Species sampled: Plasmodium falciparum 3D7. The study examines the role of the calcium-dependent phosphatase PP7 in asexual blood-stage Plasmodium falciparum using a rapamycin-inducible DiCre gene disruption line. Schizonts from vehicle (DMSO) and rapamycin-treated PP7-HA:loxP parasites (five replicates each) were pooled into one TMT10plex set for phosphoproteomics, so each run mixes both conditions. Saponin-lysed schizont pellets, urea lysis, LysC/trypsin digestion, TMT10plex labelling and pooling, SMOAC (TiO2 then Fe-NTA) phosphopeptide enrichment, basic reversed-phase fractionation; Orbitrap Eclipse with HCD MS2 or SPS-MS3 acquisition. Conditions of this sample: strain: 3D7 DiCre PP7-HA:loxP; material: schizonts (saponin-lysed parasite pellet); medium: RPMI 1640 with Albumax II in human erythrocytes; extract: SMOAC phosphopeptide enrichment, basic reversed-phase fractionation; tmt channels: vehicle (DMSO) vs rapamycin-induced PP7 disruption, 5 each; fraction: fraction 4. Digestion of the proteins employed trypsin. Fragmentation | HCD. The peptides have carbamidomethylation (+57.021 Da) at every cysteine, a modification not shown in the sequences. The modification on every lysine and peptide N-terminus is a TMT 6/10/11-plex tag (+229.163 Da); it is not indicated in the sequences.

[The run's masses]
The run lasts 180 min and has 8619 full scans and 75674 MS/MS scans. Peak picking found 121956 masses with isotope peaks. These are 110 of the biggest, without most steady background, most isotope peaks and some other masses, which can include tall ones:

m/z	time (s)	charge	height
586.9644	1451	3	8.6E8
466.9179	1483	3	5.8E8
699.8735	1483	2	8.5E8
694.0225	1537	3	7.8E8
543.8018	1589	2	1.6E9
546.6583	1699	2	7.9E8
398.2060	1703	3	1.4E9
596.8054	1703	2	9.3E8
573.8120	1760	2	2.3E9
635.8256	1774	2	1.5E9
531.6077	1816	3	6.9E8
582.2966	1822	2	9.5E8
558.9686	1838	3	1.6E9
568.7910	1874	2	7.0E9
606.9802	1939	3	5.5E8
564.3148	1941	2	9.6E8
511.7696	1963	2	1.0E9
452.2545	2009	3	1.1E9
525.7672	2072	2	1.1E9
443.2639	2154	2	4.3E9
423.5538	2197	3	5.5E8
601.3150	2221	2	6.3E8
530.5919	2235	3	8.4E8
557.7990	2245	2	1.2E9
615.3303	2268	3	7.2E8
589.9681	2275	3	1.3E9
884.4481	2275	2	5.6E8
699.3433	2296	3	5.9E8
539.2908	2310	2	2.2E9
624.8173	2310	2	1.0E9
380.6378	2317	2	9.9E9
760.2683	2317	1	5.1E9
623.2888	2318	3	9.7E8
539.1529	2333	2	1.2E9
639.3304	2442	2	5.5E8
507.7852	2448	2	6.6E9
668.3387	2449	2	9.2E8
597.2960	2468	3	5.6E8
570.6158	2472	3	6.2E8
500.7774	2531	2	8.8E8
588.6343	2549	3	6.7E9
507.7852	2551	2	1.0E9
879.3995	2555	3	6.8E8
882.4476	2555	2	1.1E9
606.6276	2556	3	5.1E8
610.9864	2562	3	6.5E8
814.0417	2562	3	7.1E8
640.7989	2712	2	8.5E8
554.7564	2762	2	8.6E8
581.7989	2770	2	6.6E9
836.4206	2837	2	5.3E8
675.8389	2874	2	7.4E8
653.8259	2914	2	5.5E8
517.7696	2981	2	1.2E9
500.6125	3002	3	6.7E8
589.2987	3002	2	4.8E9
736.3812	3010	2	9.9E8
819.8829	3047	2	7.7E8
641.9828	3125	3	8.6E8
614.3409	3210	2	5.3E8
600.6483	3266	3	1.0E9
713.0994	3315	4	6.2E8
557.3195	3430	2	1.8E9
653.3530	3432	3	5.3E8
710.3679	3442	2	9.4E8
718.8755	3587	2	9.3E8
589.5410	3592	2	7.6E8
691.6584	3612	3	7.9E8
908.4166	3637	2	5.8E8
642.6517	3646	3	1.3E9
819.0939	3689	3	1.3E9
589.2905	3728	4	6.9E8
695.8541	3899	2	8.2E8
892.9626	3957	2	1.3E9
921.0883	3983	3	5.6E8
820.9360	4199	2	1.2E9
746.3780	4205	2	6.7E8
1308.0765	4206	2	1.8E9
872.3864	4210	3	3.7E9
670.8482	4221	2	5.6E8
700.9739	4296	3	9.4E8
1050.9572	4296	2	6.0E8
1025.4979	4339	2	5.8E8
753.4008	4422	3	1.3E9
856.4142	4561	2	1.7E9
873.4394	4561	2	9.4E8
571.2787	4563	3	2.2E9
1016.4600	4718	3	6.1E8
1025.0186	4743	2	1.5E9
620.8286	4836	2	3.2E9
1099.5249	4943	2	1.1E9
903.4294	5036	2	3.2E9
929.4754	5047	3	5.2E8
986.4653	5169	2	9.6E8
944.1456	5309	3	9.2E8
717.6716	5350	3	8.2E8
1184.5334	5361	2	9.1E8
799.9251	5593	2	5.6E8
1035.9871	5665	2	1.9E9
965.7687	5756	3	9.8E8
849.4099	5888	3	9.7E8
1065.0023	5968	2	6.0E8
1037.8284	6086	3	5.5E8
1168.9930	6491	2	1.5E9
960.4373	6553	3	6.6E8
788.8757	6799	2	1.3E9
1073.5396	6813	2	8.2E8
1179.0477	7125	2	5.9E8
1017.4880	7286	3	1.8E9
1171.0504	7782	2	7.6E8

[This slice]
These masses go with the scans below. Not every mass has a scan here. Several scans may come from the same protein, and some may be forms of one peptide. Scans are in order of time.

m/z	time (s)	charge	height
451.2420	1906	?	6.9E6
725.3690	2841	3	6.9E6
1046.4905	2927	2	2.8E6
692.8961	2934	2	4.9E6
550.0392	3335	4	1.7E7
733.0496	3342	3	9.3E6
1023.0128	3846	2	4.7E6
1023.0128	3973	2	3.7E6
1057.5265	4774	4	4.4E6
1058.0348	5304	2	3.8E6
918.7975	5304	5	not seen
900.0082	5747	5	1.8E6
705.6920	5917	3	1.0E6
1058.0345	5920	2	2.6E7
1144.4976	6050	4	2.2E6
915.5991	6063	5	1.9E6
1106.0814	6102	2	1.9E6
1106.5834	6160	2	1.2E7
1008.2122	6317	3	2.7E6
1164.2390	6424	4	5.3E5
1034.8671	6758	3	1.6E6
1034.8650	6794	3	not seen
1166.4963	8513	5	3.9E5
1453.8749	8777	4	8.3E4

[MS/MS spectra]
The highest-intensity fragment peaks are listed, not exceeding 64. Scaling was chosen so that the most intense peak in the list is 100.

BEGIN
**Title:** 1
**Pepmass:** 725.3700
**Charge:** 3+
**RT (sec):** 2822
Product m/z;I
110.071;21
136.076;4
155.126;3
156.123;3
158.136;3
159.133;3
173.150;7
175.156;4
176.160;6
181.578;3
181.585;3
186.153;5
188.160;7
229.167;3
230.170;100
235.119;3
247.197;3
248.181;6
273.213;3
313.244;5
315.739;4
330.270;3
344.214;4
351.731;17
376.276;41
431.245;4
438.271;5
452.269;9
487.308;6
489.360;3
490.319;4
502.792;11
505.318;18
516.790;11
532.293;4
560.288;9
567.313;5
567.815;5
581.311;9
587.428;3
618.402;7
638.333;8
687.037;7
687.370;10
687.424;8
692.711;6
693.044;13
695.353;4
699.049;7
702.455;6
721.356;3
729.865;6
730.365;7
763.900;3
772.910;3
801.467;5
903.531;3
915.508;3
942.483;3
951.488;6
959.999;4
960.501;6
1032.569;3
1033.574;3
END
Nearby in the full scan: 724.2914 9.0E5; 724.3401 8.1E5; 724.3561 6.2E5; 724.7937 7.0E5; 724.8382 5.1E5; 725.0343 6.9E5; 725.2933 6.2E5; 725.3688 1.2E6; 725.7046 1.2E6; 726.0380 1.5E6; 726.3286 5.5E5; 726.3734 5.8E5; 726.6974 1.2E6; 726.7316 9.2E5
Annotation: 376.276 y1+, 505.318 y2+, 618.402 y3+, 587.428 b1+, 702.455 b2+, 351.731 b2++, 903.531 b4+, 452.269 b4++, 1032.569 b5+, 516.790 b5++, 581.311 b6++, 638.333 b7++, 695.353 b8++, 487.308 y2-H2O+, 687.424 y4-H3PO4+, 344.214 y4-H3PO4++, 801.467 y5-H3PO4+, 915.508 y6-H3PO4+, 729.865 b9-H3PO4++, 692.711 prec-H3PO4+++, 230.170 cleaved tag, 693.044 prec-H3PO4+++ iso1, 730.365 b9-H3PO4++ iso1, 1033.574 b5+ iso1
ID: KDSNEENNS[Phospho]LEK
Assignment confidence: very high, 99%
From: Uncharacterized protein (PF3D7_1026600, Q8IJD6)

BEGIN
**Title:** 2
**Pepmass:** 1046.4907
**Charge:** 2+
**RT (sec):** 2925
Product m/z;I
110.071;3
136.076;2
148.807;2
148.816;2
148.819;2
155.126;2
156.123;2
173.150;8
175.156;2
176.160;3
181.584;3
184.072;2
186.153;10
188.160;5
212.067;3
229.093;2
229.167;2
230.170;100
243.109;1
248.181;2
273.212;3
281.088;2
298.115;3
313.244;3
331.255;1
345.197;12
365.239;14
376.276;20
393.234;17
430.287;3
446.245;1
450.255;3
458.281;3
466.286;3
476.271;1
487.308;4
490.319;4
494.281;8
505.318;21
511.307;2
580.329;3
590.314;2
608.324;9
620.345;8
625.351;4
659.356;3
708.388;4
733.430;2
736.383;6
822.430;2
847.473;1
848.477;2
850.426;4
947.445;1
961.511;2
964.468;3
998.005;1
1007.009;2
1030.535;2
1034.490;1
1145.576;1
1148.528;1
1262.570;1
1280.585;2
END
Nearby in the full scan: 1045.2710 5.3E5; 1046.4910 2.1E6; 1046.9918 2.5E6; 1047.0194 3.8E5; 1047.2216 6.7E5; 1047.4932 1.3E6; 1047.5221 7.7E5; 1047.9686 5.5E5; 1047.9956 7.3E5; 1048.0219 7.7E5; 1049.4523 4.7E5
Annotation: 376.276 y1+, 505.318 y2+, 620.345 y3+, 733.430 y4+, 847.473 y5+, 961.511 y6+, 393.234 b1+, 494.281 b2+, 608.324 b3+, 736.383 b4+, 850.426 b5+, 964.468 b6+, 487.308 y2-H2O+, 1030.535 y7-H3PO4+, 476.271 b2-H2O+, 590.314 b3-H2O+, 947.445 b6-NH3+, 365.239 a1+, 466.286 a2+, 580.329 a3+, 708.388 a4+, 822.430 a5+, 136.076 Y immonium, 230.170 cleaved tag
ID: YTNQNNS[Phospho]NNIDEK
Assignment confidence: very high, 99%
From: Uncharacterized protein (PF3D7_1140600, Q8IHV9)

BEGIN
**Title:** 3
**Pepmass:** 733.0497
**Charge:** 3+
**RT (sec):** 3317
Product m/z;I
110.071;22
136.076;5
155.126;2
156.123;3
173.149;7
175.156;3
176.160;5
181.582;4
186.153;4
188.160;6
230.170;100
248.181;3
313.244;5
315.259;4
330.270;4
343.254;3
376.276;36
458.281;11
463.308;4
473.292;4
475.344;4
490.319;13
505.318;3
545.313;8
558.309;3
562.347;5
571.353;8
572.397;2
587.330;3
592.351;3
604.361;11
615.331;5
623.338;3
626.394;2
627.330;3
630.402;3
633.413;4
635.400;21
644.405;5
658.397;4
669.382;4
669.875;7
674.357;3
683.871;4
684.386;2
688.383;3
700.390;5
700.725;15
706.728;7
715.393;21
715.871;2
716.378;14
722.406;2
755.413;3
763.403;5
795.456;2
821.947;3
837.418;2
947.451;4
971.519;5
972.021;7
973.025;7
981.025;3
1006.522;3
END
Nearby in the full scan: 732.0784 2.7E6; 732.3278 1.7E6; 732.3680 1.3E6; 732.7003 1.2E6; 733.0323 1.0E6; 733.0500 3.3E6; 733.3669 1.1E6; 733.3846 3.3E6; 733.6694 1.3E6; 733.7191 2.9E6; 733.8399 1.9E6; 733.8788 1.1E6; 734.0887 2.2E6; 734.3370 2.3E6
Annotation: 376.276 y1+, 505.318 y2+, 763.403 y4+, 343.254 b1+, 458.281 b2+, 545.313 b3+, 658.397 b4+, 795.456 b5+, 947.451 y6-H3PO4+, 315.259 a1+, 630.402 a4+, 700.390 prec-H3PO4+++, 110.071 H immonium, 230.170 cleaved tag
ID: IDSIHKS[Phospho]DEEEK
Assignment confidence: very high, 99%
From: Uncharacterized protein (PF3D7_1026600, Q8IJD6)

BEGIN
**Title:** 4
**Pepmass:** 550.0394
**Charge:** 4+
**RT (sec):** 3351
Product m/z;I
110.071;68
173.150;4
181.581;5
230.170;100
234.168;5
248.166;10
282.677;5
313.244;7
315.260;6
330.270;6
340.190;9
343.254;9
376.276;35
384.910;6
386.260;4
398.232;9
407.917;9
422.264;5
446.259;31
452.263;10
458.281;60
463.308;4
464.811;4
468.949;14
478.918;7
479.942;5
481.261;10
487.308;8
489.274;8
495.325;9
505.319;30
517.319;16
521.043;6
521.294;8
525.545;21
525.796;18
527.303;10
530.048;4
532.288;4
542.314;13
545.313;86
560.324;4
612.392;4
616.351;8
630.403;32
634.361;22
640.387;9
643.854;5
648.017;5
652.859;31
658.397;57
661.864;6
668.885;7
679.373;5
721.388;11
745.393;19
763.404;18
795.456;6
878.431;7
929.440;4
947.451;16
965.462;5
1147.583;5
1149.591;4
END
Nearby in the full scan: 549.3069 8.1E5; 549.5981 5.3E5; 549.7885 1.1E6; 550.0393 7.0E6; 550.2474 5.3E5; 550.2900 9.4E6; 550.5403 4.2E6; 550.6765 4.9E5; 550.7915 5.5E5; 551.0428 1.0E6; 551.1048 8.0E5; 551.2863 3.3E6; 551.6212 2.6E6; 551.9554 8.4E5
The same neutral mass as scan 3, in a different charge state. Recurring here: that scan's b1+, b2+, b3+, b4+, b5+, y1+, y2+ and y4+.
Annotation: 376.276 y1+, 505.319 y2+, 634.361 y3+, 763.404 y4+, 878.431 y5+, 343.254 b1+, 458.281 b2+, 545.313 b3+, 658.397 b4+, 795.456 b5+, 398.232 b5++, 384.910 b6+++, 478.918 b8+++, 487.308 y2-H2O+, 616.351 y3-H2O+, 745.393 y4-H2O+, 947.451 y6-H3PO4+, 652.859 y7-H3PO4++, 721.388 y8-H3PO4++, 527.303 b3-H2O+, 640.387 b4-H2O+, 668.885 b8-H3PO4++, 315.260 a1+, 517.319 a3+, 630.403 a4+, 525.545 prec-H3PO4++++, 495.325 int(HK), 110.071 H immonium, 230.170 cleaved tag, 525.796 prec-H3PO4++++ iso1
ID: IDSIHKS[Phospho]DEEEK
Assignment confidence: very high, 99%
From: Uncharacterized protein (PF3D7_1026600, Q8IJD6)

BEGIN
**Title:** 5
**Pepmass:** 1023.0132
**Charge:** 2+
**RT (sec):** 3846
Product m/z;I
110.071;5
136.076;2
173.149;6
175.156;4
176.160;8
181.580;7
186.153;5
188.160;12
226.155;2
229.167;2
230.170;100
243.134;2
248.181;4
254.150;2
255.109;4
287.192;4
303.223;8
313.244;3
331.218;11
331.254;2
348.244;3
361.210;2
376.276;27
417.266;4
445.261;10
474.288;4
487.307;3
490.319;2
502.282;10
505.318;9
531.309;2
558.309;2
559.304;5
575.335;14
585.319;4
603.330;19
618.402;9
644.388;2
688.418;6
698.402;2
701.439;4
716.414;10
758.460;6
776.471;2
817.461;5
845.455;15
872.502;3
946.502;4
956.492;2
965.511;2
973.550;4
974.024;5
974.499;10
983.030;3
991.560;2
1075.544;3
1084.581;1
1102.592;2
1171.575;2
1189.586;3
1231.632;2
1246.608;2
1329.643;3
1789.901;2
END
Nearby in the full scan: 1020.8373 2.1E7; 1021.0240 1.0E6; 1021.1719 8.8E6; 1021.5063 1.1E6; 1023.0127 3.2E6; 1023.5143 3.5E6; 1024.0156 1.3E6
Annotation: 376.276 y1+, 505.318 y2+, 618.402 y3+, 331.218 b1+, 445.261 b2+, 502.282 b3+, 603.330 b4+, 716.414 b5+, 845.455 b6+, 974.499 b7+, 1075.544 b8+, 1189.586 b9+, 1246.608 b10+, 487.307 y2-H2O+, 701.439 y4-H3PO4+, 758.460 y5-H3PO4+, 872.502 y6-H3PO4+, 973.550 y7-H3PO4+, 1102.592 y8-H3PO4+, 1231.632 y9-H3PO4+, 585.319 b4-H2O+, 698.402 b5-H2O+, 956.492 b7-H2O+, 1171.575 b9-H2O+, 1329.643 b11-H3PO4+, 303.223 a1+, 417.266 a2+, 474.288 a3+, 575.335 a4+, 688.418 a5+, 817.461 a6+, 946.502 a7+, 974.024 prec-H3PO4++, 243.134 int(LE), 230.170 cleaved tag
ID: TNGTLEETNGT[Phospho]LEK
Assignment confidence: very high, 99%
From: Uncharacterized protein (PF3D7_1026600, Q8IJD6)

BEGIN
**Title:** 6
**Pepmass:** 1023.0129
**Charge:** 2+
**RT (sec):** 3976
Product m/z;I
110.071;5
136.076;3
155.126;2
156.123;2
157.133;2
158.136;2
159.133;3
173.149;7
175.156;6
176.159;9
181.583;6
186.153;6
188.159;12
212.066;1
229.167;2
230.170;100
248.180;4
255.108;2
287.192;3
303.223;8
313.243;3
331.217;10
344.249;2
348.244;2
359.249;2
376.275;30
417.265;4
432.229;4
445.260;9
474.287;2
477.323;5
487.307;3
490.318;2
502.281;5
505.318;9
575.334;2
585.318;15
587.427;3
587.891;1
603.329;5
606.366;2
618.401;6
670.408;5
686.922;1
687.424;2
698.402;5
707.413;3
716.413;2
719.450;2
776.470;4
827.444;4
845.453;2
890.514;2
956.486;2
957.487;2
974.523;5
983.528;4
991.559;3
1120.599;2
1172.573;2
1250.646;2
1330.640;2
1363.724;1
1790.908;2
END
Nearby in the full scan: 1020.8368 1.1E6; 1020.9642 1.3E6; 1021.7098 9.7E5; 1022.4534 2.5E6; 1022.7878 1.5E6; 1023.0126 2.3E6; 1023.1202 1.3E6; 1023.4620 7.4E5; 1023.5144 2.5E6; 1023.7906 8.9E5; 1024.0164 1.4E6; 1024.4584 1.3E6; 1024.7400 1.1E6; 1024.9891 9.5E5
The same precursor as scan 5, but 2 min later. A modification may sit on another residue here, which would move the fragments between the two sites. Recurring here: scan 5's b1+, b2+, b3+, y1+, y2+ and y3+.
Annotation: 376.275 y1+, 505.318 y2+, 618.401 y3+, 719.450 y4+, 776.470 y5+, 890.514 y6+, 991.559 y7+, 1120.599 y8+, 331.217 b1+, 445.260 b2+, 502.281 b3+, 359.249 y1-NH3+, 487.307 y2-H2O+, 585.318 b4-H3PO4+, 698.402 b5-H3PO4+, 827.444 b6-H3PO4+, 956.486 b7-H3PO4+, 303.223 a1+, 417.265 a2+, 474.287 a3+, 230.170 cleaved tag, 957.487 b7-H3PO4+ iso1
ID: TNGT[Phospho]LEETNGTLEK
Assignment confidence: moderate, 65%
Lower-ranked matches: TNGTLEET[Phospho]NGTLEK (very low, 35%)
The fragments leave the site open.
From: Uncharacterized protein (PF3D7_1026600, Q8IJD6)

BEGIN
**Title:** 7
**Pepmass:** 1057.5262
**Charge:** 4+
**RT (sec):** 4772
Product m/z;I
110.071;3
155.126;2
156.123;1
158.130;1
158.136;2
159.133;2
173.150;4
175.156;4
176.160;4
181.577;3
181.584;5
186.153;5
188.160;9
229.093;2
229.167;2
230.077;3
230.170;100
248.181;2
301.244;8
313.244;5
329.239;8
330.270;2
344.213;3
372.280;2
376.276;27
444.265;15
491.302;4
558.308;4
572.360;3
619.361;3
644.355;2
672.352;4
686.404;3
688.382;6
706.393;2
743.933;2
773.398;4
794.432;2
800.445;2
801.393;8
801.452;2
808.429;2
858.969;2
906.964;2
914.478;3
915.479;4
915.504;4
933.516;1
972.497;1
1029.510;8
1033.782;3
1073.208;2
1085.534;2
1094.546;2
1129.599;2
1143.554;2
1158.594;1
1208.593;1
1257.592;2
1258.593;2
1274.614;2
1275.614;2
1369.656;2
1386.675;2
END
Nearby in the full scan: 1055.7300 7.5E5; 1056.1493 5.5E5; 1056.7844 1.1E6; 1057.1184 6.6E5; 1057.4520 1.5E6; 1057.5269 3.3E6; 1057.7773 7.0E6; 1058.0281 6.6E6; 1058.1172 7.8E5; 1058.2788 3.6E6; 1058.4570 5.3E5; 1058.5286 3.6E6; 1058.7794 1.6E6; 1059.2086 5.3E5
Annotation: 376.276 y1+, 491.302 y2+, 619.361 y3+, 329.239 b1+, 444.265 b2+, 558.308 b3+, 672.352 b4+, 801.393 b5+, 914.478 b6+, 1029.510 b7+, 1143.554 b8+, 1257.592 b9+, 688.382 y4-H3PO4+, 915.504 y6-H3PO4+, 1129.599 y8-H3PO4+, 743.933 y9-H3PO4++, 1208.593 y17-H3PO4++, 301.244 a1+, 644.355 a4+, 773.398 a5+, 572.360 int(KVD), 686.404 int(NKVD), 230.170 cleaved tag, 1258.593 b9+ iso1
ID: VDNNEIDNNKVDNNEIDNDKVDNIS[Phospho]QDK
Assignment confidence: very high, 99%
From: Uncharacterized protein (PF3D7_1026600, Q8IJD6)

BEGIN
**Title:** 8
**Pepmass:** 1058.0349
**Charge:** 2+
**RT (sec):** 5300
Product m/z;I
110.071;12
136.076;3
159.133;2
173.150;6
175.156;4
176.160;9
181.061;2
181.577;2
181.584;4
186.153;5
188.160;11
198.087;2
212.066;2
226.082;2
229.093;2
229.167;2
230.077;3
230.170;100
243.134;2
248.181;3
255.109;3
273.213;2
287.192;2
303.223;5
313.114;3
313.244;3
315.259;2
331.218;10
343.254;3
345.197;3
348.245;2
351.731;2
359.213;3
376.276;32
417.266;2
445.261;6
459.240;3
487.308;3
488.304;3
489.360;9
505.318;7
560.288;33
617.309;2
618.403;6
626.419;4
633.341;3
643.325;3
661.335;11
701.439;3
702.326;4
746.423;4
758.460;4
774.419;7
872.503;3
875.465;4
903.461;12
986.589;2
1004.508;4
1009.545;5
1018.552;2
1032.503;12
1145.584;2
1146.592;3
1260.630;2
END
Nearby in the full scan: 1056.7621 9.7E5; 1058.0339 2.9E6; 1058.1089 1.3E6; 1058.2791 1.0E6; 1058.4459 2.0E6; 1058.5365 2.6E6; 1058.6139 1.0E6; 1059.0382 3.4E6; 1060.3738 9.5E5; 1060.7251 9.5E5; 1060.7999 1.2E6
Annotation: 376.276 y1+, 505.318 y2+, 618.403 y3+, 331.218 b1+, 445.261 b2+, 560.288 b3+, 661.335 b4+, 774.419 b5+, 903.461 b6+, 1032.503 b7+, 1145.584 b8+, 487.308 y2-H2O+, 701.439 y4-H3PO4+, 758.460 y5-H3PO4+, 872.503 y6-H3PO4+, 643.325 b4-H2O+, 303.223 a1+, 417.266 a2+, 633.341 a4+, 746.423 a5+, 875.465 a6+, 1004.508 a7+, 230.170 cleaved tag, 1146.592 b8+ iso1
ID: TNDTLEEINGT[Phospho]LEK
Assignment confidence: very high, 99%
From: Uncharacterized protein (PF3D7_1026600, Q8IJD6)

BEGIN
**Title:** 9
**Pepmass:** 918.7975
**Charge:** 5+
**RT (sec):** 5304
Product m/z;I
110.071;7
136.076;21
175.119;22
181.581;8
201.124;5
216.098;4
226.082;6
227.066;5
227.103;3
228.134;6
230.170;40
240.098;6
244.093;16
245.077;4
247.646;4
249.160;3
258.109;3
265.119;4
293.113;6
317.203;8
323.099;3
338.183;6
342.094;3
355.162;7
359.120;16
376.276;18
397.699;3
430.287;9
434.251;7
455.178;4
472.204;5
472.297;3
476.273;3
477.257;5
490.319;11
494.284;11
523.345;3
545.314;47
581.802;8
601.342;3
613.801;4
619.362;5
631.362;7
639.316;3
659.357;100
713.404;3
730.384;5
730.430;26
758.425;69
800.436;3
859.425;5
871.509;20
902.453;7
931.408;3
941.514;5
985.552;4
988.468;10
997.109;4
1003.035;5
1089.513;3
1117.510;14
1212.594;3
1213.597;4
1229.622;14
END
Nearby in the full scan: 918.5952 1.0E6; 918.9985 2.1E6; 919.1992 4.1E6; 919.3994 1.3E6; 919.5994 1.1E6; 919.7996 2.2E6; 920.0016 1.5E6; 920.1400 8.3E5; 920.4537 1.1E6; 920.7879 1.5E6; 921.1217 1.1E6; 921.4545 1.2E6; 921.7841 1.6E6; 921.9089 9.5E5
Annotation: 175.119 y1+, 494.284 y3+, 247.646 y3++, 613.801 y9++, 317.203 b1+, 430.287 b2+, 545.314 b3+, 659.357 b4+, 758.425 b5+, 871.509 b6+, 985.552 b7+, 1229.622 b9+, 476.273 y3-H2O+, 477.257 y3-NH3+, 581.802 y9-CH4SO++, 1212.594 b9-NH3+, 631.362 a4+, 730.430 a5+, 216.098 int(NE-CO), 226.082 int(NE-H2O), 227.066 int(ED-H2O), 228.134 int(IN), 240.098 int(EQ-H2O), 244.093 int(NE), 245.077 int(ED), 258.109 int(EQ), 265.119 int(YE-CO), 293.113 int(YE), 359.120 int(NED), 472.204 int(INED), 110.071 H immonium, 136.076 Y immonium, 230.170 cleaved tag, 1213.597 b9-NH3+ iso1
ID: SLDNVINEDIYEQQNS[Phospho]HETET[Phospho]ERDDLQTM[Oxidation]QDYRR
Assignment confidence: very low, 15%
Lower-ranked matches: SLDNVINEDIYEQQNS[Phospho]HET[Phospho]ETERDDLQTM[Oxidation]QDYRR (very low, 15%); SLDNVINEDIY[Phospho]EQQNS[Phospho]HETETERDDLQTM[Oxidation]QDYRR (very low, 15%); SLDNVINEDIY[Phospho]EQQNSHET[Phospho]ETERDDLQTM[Oxidation]QDYRR (very low, 10%)
The fragments leave the site open.
From: SURP motif domain-containing protein (PF3D7_0624200, C6KT78), if the peptide is right

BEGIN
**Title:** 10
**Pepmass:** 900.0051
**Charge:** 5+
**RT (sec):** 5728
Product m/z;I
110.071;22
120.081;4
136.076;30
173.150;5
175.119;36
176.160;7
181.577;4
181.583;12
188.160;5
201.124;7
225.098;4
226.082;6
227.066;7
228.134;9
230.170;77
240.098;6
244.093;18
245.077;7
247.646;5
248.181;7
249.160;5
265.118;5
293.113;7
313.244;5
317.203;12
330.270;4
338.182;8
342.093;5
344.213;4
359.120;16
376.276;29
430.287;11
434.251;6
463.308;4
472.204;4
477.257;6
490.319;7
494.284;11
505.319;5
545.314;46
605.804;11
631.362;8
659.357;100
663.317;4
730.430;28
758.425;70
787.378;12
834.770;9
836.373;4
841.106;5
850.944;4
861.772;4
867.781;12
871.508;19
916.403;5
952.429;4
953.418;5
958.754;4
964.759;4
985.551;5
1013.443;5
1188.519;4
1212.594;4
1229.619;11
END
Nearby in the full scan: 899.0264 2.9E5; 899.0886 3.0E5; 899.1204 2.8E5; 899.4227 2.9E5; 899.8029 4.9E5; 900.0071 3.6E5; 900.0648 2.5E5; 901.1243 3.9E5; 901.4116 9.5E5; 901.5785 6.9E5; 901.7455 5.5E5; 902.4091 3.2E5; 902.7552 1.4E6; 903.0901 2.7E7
Annotation: 175.119 y1+, 494.284 y3+, 247.646 y3++, 605.804 y9++, 663.317 y10++, 836.373 y33^5, 317.203 b1+, 430.287 b2+, 545.314 b3+, 659.357 b4+, 758.425 b5+, 871.508 b6+, 985.551 b7+, 1229.619 b9+, 477.257 y3-NH3+, 952.429 y7-NH3+, 1212.594 b9-NH3+, 631.362 a4+, 730.430 a5+, 226.082 int(NE-H2O), 227.066 int(ED-H2O), 228.134 int(IN), 244.093 int(NE), 245.077 int(ED), 265.118 int(YE-CO), 293.113 int(YE), 359.120 int(NED), 472.204 int(INED), 110.071 H immonium, 136.076 Y immonium, 230.170 cleaved tag
ID: SLDNVINEDIYEQQNS[Phospho]HETETERDDLQTMQDYRR isolated at M+2
Assignment confidence: very low, 30%
Lower-ranked matches: SLDNVINEDIYEQQNSHETET[Phospho]ERDDLQTMQDYRR isolated at M+2 (very low, 20%); SLDNVINEDIYEQQNSHET[Phospho]ETERDDLQTMQDYRR isolated at M+2 (very low, 20%); SLDNVINEDIY[Phospho]EQQNSHETETERDDLQTMQDYRR isolated at M+2 (very low, 15%)
The fragments leave the site open.
From: SURP motif domain-containing protein (PF3D7_0624200, C6KT78)

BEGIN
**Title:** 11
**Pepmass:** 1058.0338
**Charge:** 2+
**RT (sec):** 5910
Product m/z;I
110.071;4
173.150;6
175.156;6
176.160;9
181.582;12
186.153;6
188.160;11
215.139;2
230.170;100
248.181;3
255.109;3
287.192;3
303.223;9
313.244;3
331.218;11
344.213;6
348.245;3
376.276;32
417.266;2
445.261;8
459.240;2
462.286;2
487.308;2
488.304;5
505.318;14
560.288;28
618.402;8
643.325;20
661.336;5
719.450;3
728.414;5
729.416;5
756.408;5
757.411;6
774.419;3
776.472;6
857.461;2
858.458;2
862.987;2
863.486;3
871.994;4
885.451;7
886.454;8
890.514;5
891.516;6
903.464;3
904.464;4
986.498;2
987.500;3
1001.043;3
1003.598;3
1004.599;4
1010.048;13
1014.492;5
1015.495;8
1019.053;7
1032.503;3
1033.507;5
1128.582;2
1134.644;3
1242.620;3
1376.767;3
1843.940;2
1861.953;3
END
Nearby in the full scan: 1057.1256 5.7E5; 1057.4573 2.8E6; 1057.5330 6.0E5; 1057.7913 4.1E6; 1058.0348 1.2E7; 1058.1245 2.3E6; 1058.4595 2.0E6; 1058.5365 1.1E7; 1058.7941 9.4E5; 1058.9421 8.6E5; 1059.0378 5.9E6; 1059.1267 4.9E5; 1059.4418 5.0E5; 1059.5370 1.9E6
The same precursor as scan 8, but 10 min later. A modification may sit on another residue here, which would move the fragments between the two sites. Shared peaks include scan 8's b1+, b2+, b3+, y1+, y2+ and y3+.
Annotation: 376.276 y1+, 505.318 y2+, 618.402 y3+, 719.450 y4+, 776.472 y5+, 890.514 y6+, 1003.598 y7+, 331.218 b1+, 445.261 b2+, 560.288 b3+, 487.308 y2-H2O+, 643.325 b4-H3PO4+, 756.408 b5-H3PO4+, 885.451 b6-H3PO4+, 1014.492 b7-H3PO4+, 303.223 a1+, 417.266 a2+, 230.170 cleaved tag, 1004.599 y7+ iso1
ID: TNDT[Phospho]LEEINGTLEK
Assignment confidence: very high, 99%
From: Uncharacterized protein (PF3D7_1026600, Q8IJD6)

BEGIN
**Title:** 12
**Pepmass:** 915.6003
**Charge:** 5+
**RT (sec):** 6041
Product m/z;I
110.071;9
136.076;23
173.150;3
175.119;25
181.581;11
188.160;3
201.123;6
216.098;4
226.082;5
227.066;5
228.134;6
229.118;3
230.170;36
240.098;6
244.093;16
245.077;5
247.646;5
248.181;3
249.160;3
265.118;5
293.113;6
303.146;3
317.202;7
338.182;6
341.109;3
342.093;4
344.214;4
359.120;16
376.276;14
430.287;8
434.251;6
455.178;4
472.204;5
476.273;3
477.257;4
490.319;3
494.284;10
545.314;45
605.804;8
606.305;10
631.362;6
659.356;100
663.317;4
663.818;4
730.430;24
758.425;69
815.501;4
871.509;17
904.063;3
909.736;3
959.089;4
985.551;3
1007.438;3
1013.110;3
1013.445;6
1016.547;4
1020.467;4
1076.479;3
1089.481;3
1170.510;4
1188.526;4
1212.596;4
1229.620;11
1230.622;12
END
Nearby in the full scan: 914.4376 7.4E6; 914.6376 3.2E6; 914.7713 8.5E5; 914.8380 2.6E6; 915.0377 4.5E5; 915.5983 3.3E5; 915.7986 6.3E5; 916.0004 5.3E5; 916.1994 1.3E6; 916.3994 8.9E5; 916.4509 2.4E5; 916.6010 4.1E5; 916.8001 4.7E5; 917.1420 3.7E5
Annotation: 175.119 y1+, 494.284 y3+, 247.646 y3++, 605.804 y9++, 663.317 y10++, 317.202 b1+, 430.287 b2+, 545.314 b3+, 659.356 b4+, 758.425 b5+, 871.509 b6+, 985.551 b7+, 1229.620 b9+, 476.273 y3-H2O+, 477.257 y3-NH3+, 1212.596 b9-NH3+, 631.362 a4+, 730.430 a5+, 201.123 int(LD-CO), 216.098 int(NE-CO), 226.082 int(NE-H2O), 227.066 int(ED-H2O), 228.134 int(IN), 229.118 int(LD), 244.093 int(NE), 245.077 int(ED), 265.118 int(YE-CO), 293.113 int(YE), 341.109 int(NED-H2O), 359.120 int(NED), 472.204 int(INED), 110.071 H immonium, 136.076 Y immonium, 230.170 cleaved tag, 606.305 y9++ iso1, 663.818 y10++ iso1, 1230.622 b9+ iso1
ID: SLDNVINEDIYEQQNS[Phospho]HETET[Phospho]ERDDLQTMQDYRR
Assignment confidence: very low, 20%
Lower-ranked matches: SLDNVINEDIYEQQNS[Phospho]HET[Phospho]ETERDDLQTMQDYRR (very low, 20%); SLDNVINEDIY[Phospho]EQQNS[Phospho]HETETERDDLQTMQDYRR (very low, 15%); SLDNVINEDIYEQQNSHET[Phospho]ET[Phospho]ERDDLQTMQDYRR (very low, 10%)
The fragments leave the site open.
From: SURP motif domain-containing protein (PF3D7_0624200, C6KT78), if the peptide is right

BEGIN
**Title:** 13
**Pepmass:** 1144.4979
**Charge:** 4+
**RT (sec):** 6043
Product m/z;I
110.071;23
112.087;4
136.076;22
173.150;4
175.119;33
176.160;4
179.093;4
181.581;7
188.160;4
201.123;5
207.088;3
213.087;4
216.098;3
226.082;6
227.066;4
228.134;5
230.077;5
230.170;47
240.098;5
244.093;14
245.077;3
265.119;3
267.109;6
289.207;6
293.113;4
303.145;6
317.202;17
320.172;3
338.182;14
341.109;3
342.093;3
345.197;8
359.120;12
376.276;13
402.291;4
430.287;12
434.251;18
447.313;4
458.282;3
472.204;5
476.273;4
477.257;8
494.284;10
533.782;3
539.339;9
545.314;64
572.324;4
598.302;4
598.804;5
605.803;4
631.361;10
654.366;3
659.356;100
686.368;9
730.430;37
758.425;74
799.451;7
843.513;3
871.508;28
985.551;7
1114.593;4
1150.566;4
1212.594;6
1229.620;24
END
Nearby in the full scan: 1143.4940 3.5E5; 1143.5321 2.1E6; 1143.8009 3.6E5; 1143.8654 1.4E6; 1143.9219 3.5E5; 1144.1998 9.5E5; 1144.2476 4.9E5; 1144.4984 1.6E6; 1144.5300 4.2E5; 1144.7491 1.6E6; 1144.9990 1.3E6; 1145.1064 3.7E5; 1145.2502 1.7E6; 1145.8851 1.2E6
Annotation: 175.119 y1+, 494.284 y3+, 605.803 y9++, 317.202 b1+, 430.287 b2+, 545.314 b3+, 659.356 b4+, 758.425 b5+, 871.508 b6+, 985.551 b7+, 1114.593 b8+, 1229.620 b9+, 476.273 y3-H2O+, 477.257 y3-NH3+, 1212.594 b9-NH3+, 289.207 a1+, 402.291 a2+, 631.361 a4+, 730.430 a5+, 843.513 a6+, 216.098 int(NE-CO), 226.082 int(NE-H2O), 227.066 int(ED-H2O), 228.134 int(IN), 230.077 int(DN), 244.093 int(NE), 245.077 int(ED), 265.119 int(YE-CO), 267.109 int(HE), 293.113 int(YE), 320.172 int(YR), 341.109 int(NED-H2O), 359.120 int(NED), 472.204 int(INED), 110.071 H immonium, 112.087 R-NH3 immonium, 136.076 Y immonium, 230.170 cleaved tag
ID: SLDNVINEDIYEQQNS[Phospho]HETET[Phospho]ERDDLQTMQDYRR isolated at M+1
Assignment confidence: very low, 20%
Lower-ranked matches: SLDNVINEDIYEQQNS[Phospho]HET[Phospho]ETERDDLQTMQDYRR isolated at M+1 (very low, 15%); SLDNVINEDIY[Phospho]EQQNS[Phospho]HETETERDDLQTMQDYRR isolated at M+1 (very low, 15%); SLDNVINEDIYEQQNSHET[Phospho]ET[Phospho]ERDDLQTMQDYRR isolated at M+1 (very low, 10%)
The fragments leave the site open.
From: SURP motif domain-containing protein (PF3D7_0624200, C6KT78), if the peptide is right

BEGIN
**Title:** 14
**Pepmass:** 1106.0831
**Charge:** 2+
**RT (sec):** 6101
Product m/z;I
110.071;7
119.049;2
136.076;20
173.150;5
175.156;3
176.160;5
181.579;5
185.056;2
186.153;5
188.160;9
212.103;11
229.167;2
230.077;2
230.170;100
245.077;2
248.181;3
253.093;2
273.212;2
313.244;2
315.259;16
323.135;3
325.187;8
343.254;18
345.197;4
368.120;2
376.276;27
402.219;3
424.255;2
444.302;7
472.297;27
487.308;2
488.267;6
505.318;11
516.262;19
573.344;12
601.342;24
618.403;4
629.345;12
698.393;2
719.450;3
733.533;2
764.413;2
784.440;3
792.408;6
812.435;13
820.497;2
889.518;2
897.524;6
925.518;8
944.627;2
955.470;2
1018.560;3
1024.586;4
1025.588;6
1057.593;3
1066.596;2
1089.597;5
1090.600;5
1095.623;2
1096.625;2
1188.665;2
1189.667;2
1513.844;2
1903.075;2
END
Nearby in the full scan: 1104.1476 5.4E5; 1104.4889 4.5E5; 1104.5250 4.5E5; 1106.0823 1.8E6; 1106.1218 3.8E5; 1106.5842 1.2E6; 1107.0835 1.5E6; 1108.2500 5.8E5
Annotation: 376.276 y1+, 505.318 y2+, 618.403 y3+, 719.450 y4+, 820.497 y5+, 343.254 b1+, 472.297 b2+, 601.342 b3+, 698.393 b4+, 812.435 b5+, 925.518 b6+, 1024.586 b7+, 1095.623 b8+, 487.308 y2-H2O+, 889.518 y6-H3PO4+, 1018.560 y7-H3PO4+, 1089.597 y8-H3PO4+, 1188.665 y9-H3PO4+, 315.259 a1+, 444.302 a2+, 573.344 a3+, 784.440 a5+, 897.524 a6+, 325.187 int(PNL), 424.255 int(PNLV), 230.170 cleaved tag, 1090.600 y8-H3PO4+ iso1, 1096.625 b8+ iso1, 1189.667 y9-H3PO4+ iso1
ID: IEEPNLVAES[Phospho]TTIEK
Assignment confidence: high, 95%
From: Uncharacterized protein (PF3D7_1026600, Q8IJD6)

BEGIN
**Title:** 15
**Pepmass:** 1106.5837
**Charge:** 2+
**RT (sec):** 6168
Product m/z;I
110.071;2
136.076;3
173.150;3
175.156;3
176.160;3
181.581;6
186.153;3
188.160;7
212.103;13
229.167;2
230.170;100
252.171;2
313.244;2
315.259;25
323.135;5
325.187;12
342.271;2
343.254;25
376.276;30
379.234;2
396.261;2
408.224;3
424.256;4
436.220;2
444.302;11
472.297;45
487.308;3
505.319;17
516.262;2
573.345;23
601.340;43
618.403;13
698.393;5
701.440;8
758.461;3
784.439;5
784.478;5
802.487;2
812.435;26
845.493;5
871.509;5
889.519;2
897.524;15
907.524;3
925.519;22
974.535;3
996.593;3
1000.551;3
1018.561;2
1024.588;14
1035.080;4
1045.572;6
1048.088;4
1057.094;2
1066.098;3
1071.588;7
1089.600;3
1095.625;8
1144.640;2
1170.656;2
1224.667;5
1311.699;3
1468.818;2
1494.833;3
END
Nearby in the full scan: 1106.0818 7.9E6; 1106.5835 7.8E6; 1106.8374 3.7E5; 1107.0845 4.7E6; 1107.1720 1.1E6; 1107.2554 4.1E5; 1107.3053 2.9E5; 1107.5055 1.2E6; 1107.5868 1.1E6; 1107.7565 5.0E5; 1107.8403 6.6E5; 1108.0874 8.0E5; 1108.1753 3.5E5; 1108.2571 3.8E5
Annotation: 376.276 y1+, 505.319 y2+, 618.403 y3+, 343.254 b1+, 472.297 b2+, 601.340 b3+, 698.393 b4+, 812.435 b5+, 925.519 b6+, 1024.588 b7+, 1095.625 b8+, 1224.667 b9+, 1311.699 b10+, 487.308 y2-H2O+, 701.440 y4-H3PO4+, 802.487 y5-H3PO4+, 889.519 y6-H3PO4+, 1018.561 y7-H3PO4+, 1089.600 y8-H3PO4+, 315.259 a1+, 444.302 a2+, 573.345 a3+, 784.439 a5+, 897.524 a6+, 996.593 a7+, 1057.094 prec-H3PO4++, 212.103 int(PN), 325.187 int(PNL), 424.256 int(PNLV), 230.170 cleaved tag
ID: IEEPNLVAESTT[Phospho]IEK isolated at M+1
Assignment confidence: high, 90%
Lower-ranked matches: IEEPNLVAEST[Phospho]TIEK isolated at M+1 (very low, 10%)
The fragments leave the site open.
From: Uncharacterized protein (PF3D7_1026600, Q8IJD6)

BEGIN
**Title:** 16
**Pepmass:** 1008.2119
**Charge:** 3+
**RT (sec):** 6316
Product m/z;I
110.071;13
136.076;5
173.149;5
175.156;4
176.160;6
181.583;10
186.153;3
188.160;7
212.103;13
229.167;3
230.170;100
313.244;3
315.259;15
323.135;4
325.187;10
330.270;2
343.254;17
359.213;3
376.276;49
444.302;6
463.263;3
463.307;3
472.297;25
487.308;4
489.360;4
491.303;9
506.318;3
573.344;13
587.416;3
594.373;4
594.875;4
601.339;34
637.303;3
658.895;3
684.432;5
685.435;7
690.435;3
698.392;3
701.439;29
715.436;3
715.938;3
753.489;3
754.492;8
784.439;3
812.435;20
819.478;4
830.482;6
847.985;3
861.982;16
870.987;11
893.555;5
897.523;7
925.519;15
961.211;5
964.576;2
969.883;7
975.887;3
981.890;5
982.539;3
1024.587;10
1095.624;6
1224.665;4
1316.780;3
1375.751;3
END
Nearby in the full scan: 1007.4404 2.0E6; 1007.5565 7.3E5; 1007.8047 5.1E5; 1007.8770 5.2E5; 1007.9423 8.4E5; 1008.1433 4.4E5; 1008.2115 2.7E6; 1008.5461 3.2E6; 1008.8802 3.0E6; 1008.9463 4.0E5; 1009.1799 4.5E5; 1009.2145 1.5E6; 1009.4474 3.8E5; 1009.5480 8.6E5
Annotation: 376.276 y1+, 491.303 y2+, 701.439 y4+, 830.482 y5+, 594.373 y6++, 1316.780 y7+, 658.895 y7++, 715.436 y8++, 343.254 b1+, 472.297 b2+, 601.339 b3+, 698.392 b4+, 812.435 b5+, 925.519 b6+, 1024.587 b7+, 1095.624 b8+, 1224.665 b9+, 315.259 a1+, 444.302 a2+, 573.344 a3+, 784.439 a5+, 897.523 a6+, 212.103 int(PN), 325.187 int(PNL), 487.308 int(EK), 230.170 cleaved tag, 594.875 y6++ iso1, 715.938 y8++ iso1
ID: IEEPNLVAES[Phospho]TTIEKEPIDK
Assignment confidence: low, 40%
Lower-ranked matches: IEEPNLVAEST[Phospho]TIEKEPIDK (very low, 30%); IEEPNLVAESTT[Phospho]IEKEPIDK (very low, 25%)
The fragments leave the site open.
From: Uncharacterized protein (PF3D7_1026600, Q8IJD6)

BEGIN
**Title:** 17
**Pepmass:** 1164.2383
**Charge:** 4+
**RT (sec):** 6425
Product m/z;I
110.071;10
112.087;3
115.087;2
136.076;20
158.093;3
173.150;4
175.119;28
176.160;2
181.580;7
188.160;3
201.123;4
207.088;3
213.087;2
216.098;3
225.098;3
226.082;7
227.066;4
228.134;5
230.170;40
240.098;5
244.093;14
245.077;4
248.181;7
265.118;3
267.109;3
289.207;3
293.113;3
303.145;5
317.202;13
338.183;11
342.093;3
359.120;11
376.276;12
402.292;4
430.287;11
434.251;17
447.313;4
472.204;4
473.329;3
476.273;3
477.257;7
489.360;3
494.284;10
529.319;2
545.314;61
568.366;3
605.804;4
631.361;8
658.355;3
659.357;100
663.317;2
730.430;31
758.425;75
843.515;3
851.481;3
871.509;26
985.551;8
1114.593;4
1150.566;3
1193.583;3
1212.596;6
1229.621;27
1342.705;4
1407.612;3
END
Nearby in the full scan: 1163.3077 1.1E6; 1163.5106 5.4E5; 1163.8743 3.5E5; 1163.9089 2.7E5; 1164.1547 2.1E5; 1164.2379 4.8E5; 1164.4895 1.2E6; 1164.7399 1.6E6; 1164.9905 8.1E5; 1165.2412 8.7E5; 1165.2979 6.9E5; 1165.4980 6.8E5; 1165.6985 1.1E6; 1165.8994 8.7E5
Annotation: 175.119 y1+, 494.284 y3+, 605.804 y9++, 663.317 y10++, 317.202 b1+, 430.287 b2+, 545.314 b3+, 659.357 b4+, 758.425 b5+, 871.509 b6+, 985.551 b7+, 1114.593 b8+, 1229.621 b9+, 1342.705 b10+, 158.093 y1-NH3+, 476.273 y3-H2O+, 477.257 y3-NH3+, 1193.583 y9-NH3+, 1212.596 b9-NH3+, 289.207 a1+, 402.292 a2+, 631.361 a4+, 730.430 a5+, 843.515 a6+, 216.098 int(NE-CO), 226.082 int(NE-H2O), 227.066 int(ED-H2O), 228.134 int(IN), 244.093 int(NE), 245.077 int(ED), 265.118 int(YE-CO), 267.109 int(HE), 293.113 int(YE), 359.120 int(NED), 472.204 int(INED), 110.071 H immonium, 112.087 R-NH3 immonium, 136.076 Y immonium, 230.170 cleaved tag
ID: SLDNVINEDIYEQQNS[Phospho]HET[Phospho]ET[Phospho]ERDDLQTMQDYRR
Assignment confidence: very low, 30%
Lower-ranked matches: SLDNVINEDIY[Phospho]EQQNS[Phospho]HETET[Phospho]ERDDLQTMQDYRR (very low, 20%); SLDNVINEDIY[Phospho]EQQNS[Phospho]HET[Phospho]ETERDDLQTMQDYRR (very low, 20%); SLDNVINEDIY[Phospho]EQQNSHET[Phospho]ET[Phospho]ERDDLQTMQDYRR (very low, 15%)
The fragments leave the site open.
From: SURP motif domain-containing protein (PF3D7_0624200, C6KT78)

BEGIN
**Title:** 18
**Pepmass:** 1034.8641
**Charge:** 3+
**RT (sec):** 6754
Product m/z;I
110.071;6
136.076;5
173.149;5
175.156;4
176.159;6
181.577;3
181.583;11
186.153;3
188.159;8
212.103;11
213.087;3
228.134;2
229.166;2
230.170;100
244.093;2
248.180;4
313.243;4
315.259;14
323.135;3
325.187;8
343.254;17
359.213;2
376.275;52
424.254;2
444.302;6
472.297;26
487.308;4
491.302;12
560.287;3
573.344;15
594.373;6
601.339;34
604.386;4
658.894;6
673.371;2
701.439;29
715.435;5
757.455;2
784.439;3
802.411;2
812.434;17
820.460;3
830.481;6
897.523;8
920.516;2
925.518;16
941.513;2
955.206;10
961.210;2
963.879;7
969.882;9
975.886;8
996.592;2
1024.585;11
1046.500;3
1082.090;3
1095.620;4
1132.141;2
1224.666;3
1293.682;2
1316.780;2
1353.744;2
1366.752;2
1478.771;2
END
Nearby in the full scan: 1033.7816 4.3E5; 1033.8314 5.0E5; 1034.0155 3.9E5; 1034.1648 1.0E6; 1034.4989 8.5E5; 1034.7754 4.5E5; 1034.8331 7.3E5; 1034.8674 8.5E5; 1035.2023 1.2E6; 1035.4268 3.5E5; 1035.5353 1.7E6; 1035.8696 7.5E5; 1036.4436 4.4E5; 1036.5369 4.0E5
Annotation: 376.275 y1+, 491.302 y2+, 604.386 y3+, 701.439 y4+, 830.481 y5+, 594.373 y6++, 1316.780 y7+, 658.894 y7++, 715.435 y8++, 343.254 b1+, 472.297 b2+, 601.339 b3+, 812.434 b5+, 925.518 b6+, 1024.585 b7+, 1095.620 b8+, 1224.666 b9+, 1293.682 b10-H3PO4+, 315.259 a1+, 444.302 a2+, 573.344 a3+, 784.439 a5+, 897.523 a6+, 996.592 a7+, 212.103 int(PN), 228.134 int(NL), 325.187 int(PNL), 424.254 int(PNLV), 487.308 int(EK), 230.170 cleaved tag
ID: IEEPNLVAES[Phospho]T[Phospho]TIEKEPIDK
Assignment confidence: low, 40%
Lower-ranked matches: IEEPNLVAES[Phospho]TT[Phospho]IEKEPIDK (low, 40%); IEEPNLVAEST[Phospho]T[Phospho]IEKEPIDK (very low, 15%)
The fragments leave the site open.
From: Uncharacterized protein (PF3D7_1026600, Q8IJD6)

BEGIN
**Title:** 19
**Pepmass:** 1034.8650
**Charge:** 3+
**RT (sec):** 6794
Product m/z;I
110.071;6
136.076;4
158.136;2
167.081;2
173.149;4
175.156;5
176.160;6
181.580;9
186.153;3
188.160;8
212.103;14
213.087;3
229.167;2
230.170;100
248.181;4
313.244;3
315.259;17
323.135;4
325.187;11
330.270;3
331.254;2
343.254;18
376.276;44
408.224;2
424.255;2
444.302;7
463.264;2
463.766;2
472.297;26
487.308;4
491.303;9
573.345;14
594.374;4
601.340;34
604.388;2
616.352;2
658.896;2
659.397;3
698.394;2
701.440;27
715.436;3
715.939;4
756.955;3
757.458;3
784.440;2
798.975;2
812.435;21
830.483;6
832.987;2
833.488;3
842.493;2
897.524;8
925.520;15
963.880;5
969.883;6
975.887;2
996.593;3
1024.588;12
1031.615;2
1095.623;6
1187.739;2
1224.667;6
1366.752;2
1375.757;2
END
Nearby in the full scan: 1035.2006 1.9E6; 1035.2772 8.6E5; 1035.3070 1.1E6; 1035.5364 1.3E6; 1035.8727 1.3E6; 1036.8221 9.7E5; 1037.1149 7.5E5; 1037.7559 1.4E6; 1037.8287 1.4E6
Annotation: 376.276 y1+, 491.303 y2+, 604.388 y3+, 701.440 y4+, 830.483 y5+, 1187.739 y6+, 594.374 y6++, 658.896 y7++, 715.436 y8++, 343.254 b1+, 472.297 b2+, 601.340 b3+, 698.394 b4+, 812.435 b5+, 925.520 b6+, 1024.588 b7+, 1095.623 b8+, 1224.667 b9+, 756.955 y9-H3PO4++, 315.259 a1+, 444.302 a2+, 573.345 a3+, 784.440 a5+, 897.524 a6+, 996.593 a7+, 212.103 int(PN), 325.187 int(PNL), 424.255 int(PNLV), 487.308 int(EK), 616.352 int(EKE), 230.170 cleaved tag, 659.397 y7++ iso1, 715.939 y8++ iso1, 757.458 y9-H3PO4++ iso1
ID: IEEPNLVAES[Phospho]TT[Phospho]IEKEPIDK
Assignment confidence: low, 45%
Lower-ranked matches: IEEPNLVAEST[Phospho]T[Phospho]IEKEPIDK (low, 45%); IEEPNLVAES[Phospho]T[Phospho]TIEKEPIDK (very low, 5%)
The fragments leave the site open.
From: Uncharacterized protein (PF3D7_1026600, Q8IJD6)

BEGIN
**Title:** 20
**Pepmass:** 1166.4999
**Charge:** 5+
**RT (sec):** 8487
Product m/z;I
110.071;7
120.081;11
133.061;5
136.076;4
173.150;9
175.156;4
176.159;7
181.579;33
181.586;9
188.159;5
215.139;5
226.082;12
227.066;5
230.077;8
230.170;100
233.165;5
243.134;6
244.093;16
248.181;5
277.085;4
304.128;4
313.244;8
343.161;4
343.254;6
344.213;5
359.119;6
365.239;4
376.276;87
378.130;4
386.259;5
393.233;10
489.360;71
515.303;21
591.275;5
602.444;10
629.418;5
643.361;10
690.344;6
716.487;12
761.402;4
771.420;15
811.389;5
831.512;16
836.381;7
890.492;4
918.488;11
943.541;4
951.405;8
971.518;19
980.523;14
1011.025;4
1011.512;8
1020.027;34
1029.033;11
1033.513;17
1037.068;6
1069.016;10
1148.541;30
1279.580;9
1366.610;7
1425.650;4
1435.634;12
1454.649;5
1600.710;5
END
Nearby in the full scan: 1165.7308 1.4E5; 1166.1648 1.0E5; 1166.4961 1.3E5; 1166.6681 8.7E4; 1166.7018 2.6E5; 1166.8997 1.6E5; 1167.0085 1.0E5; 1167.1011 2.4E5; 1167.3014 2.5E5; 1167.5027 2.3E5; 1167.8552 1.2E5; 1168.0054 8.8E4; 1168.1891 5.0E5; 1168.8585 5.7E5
Annotation: nothing assigned
ID: not identified

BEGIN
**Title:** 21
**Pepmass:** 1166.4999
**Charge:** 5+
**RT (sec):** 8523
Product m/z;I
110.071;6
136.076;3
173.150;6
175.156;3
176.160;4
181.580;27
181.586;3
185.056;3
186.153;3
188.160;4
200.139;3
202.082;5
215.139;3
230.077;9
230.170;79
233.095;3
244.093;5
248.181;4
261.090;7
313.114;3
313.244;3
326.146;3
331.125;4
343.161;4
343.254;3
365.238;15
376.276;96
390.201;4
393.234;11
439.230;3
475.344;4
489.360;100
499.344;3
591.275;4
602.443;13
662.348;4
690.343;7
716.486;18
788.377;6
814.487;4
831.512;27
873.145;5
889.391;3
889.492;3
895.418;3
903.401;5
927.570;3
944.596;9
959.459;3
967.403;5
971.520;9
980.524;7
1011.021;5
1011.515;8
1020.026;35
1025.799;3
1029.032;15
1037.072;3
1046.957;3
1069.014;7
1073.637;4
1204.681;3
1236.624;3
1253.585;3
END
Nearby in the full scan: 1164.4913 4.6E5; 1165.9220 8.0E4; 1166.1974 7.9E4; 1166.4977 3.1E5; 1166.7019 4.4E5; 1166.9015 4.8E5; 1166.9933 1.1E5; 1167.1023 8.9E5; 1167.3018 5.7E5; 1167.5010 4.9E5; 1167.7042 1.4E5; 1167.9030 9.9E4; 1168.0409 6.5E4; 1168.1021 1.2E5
Annotation: nothing assigned
ID: no reliable match

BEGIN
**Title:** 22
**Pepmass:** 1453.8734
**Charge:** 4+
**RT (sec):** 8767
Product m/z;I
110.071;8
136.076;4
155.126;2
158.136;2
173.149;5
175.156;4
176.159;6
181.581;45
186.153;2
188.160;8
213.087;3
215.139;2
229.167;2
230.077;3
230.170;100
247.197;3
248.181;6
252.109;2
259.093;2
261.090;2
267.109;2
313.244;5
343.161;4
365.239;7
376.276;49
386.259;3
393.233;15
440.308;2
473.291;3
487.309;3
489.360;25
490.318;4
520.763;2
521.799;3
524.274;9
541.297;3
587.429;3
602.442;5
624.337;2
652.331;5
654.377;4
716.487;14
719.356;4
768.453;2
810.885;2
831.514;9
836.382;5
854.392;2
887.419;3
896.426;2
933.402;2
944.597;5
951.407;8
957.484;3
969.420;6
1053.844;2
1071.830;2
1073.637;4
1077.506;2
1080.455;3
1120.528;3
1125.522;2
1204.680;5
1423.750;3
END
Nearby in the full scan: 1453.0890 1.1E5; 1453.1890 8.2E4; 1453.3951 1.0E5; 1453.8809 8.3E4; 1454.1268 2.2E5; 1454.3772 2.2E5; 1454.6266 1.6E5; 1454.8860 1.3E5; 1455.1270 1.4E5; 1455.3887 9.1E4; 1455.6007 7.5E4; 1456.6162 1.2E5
Annotation: nothing assigned
ID: unidentified

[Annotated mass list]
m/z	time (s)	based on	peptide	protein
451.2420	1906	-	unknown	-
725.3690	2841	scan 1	KDSNEENNS[Phospho]LEK	Uncharacterized protein (Q8IJD6)
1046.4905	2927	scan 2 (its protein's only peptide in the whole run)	YTNQNNS[Phospho]NNIDEK	Uncharacterized protein (Q8IHV9) (rests on one peptide)
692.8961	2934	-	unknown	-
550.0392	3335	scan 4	IDSIHKS[Phospho]DEEEK	Uncharacterized protein (Q8IJD6)
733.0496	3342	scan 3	IDSIHKS[Phospho]DEEEK	Uncharacterized protein (Q8IJD6)
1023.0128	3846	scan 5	TNGTLEETNGT[Phospho]LEK	Uncharacterized protein (Q8IJD6)
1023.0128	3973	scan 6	TNGT[Phospho]LEETNGTLEK (site uncertain)	Uncharacterized protein (Q8IJD6)
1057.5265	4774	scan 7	VDNNEIDNNKVDNNEIDNDKVDNIS[Phospho]QDK	Uncharacterized protein (Q8IJD6)
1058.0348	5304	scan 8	TNDTLEEINGT[Phospho]LEK	Uncharacterized protein (Q8IJD6)
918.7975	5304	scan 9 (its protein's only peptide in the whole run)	SLDNVINEDIYEQQNS[Phospho]HETET[Phospho]ERDDLQTM[Oxidation]QDYRR (only a guess)	SURP motif domain-containing protein (C6KT78), if the peptide is right (rests on one peptide)
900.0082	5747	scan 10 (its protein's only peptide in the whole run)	SLDNVINEDIYEQQNS[Phospho]HETETERDDLQTMQDYRR isolated at M+2 (site uncertain)	SURP motif domain-containing protein (C6KT78) (rests on one peptide)
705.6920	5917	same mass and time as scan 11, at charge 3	TNDT[Phospho]LEEINGTLEK	Uncharacterized protein (Q8IJD6)
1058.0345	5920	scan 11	TNDT[Phospho]LEEINGTLEK	Uncharacterized protein (Q8IJD6)
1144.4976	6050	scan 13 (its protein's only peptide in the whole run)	SLDNVINEDIYEQQNS[Phospho]HETET[Phospho]ERDDLQTMQDYRR isolated at M+1 (only a guess)	SURP motif domain-containing protein (C6KT78), if the peptide is right (rests on one peptide)
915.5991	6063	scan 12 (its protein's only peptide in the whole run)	SLDNVINEDIYEQQNS[Phospho]HETET[Phospho]ERDDLQTMQDYRR (only a guess)	SURP motif domain-containing protein (C6KT78), if the peptide is right (rests on one peptide)
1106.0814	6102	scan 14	IEEPNLVAES[Phospho]TTIEK	Uncharacterized protein (Q8IJD6)
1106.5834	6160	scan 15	IEEPNLVAESTT[Phospho]IEK isolated at M+1 (site uncertain)	Uncharacterized protein (Q8IJD6)
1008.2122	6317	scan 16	IEEPNLVAES[Phospho]TTIEKEPIDK (site uncertain)	Uncharacterized protein (Q8IJD6)
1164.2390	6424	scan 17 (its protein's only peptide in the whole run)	SLDNVINEDIYEQQNS[Phospho]HET[Phospho]ET[Phospho]ERDDLQTMQDYRR (site uncertain)	SURP motif domain-containing protein (C6KT78) (rests on one peptide)
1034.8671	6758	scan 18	IEEPNLVAES[Phospho]T[Phospho]TIEKEPIDK (site uncertain)	Uncharacterized protein (Q8IJD6)
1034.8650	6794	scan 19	IEEPNLVAES[Phospho]TT[Phospho]IEKEPIDK (site uncertain)	Uncharacterized protein (Q8IJD6)
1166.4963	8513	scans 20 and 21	unknown	-
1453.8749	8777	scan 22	unknown	-

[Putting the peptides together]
- Scans 1, 3, 4, 5, 6, 7, 8, 11, 14, 15, 16, 18 and 19: 7 peptides of Uncharacterized protein (PF3D7_1026600, Q8IJD6). These scans cover residues 1273-1284, 1353-1380, 1477-1488, 1575-1602 and 1610-1629 of its 1692 residues.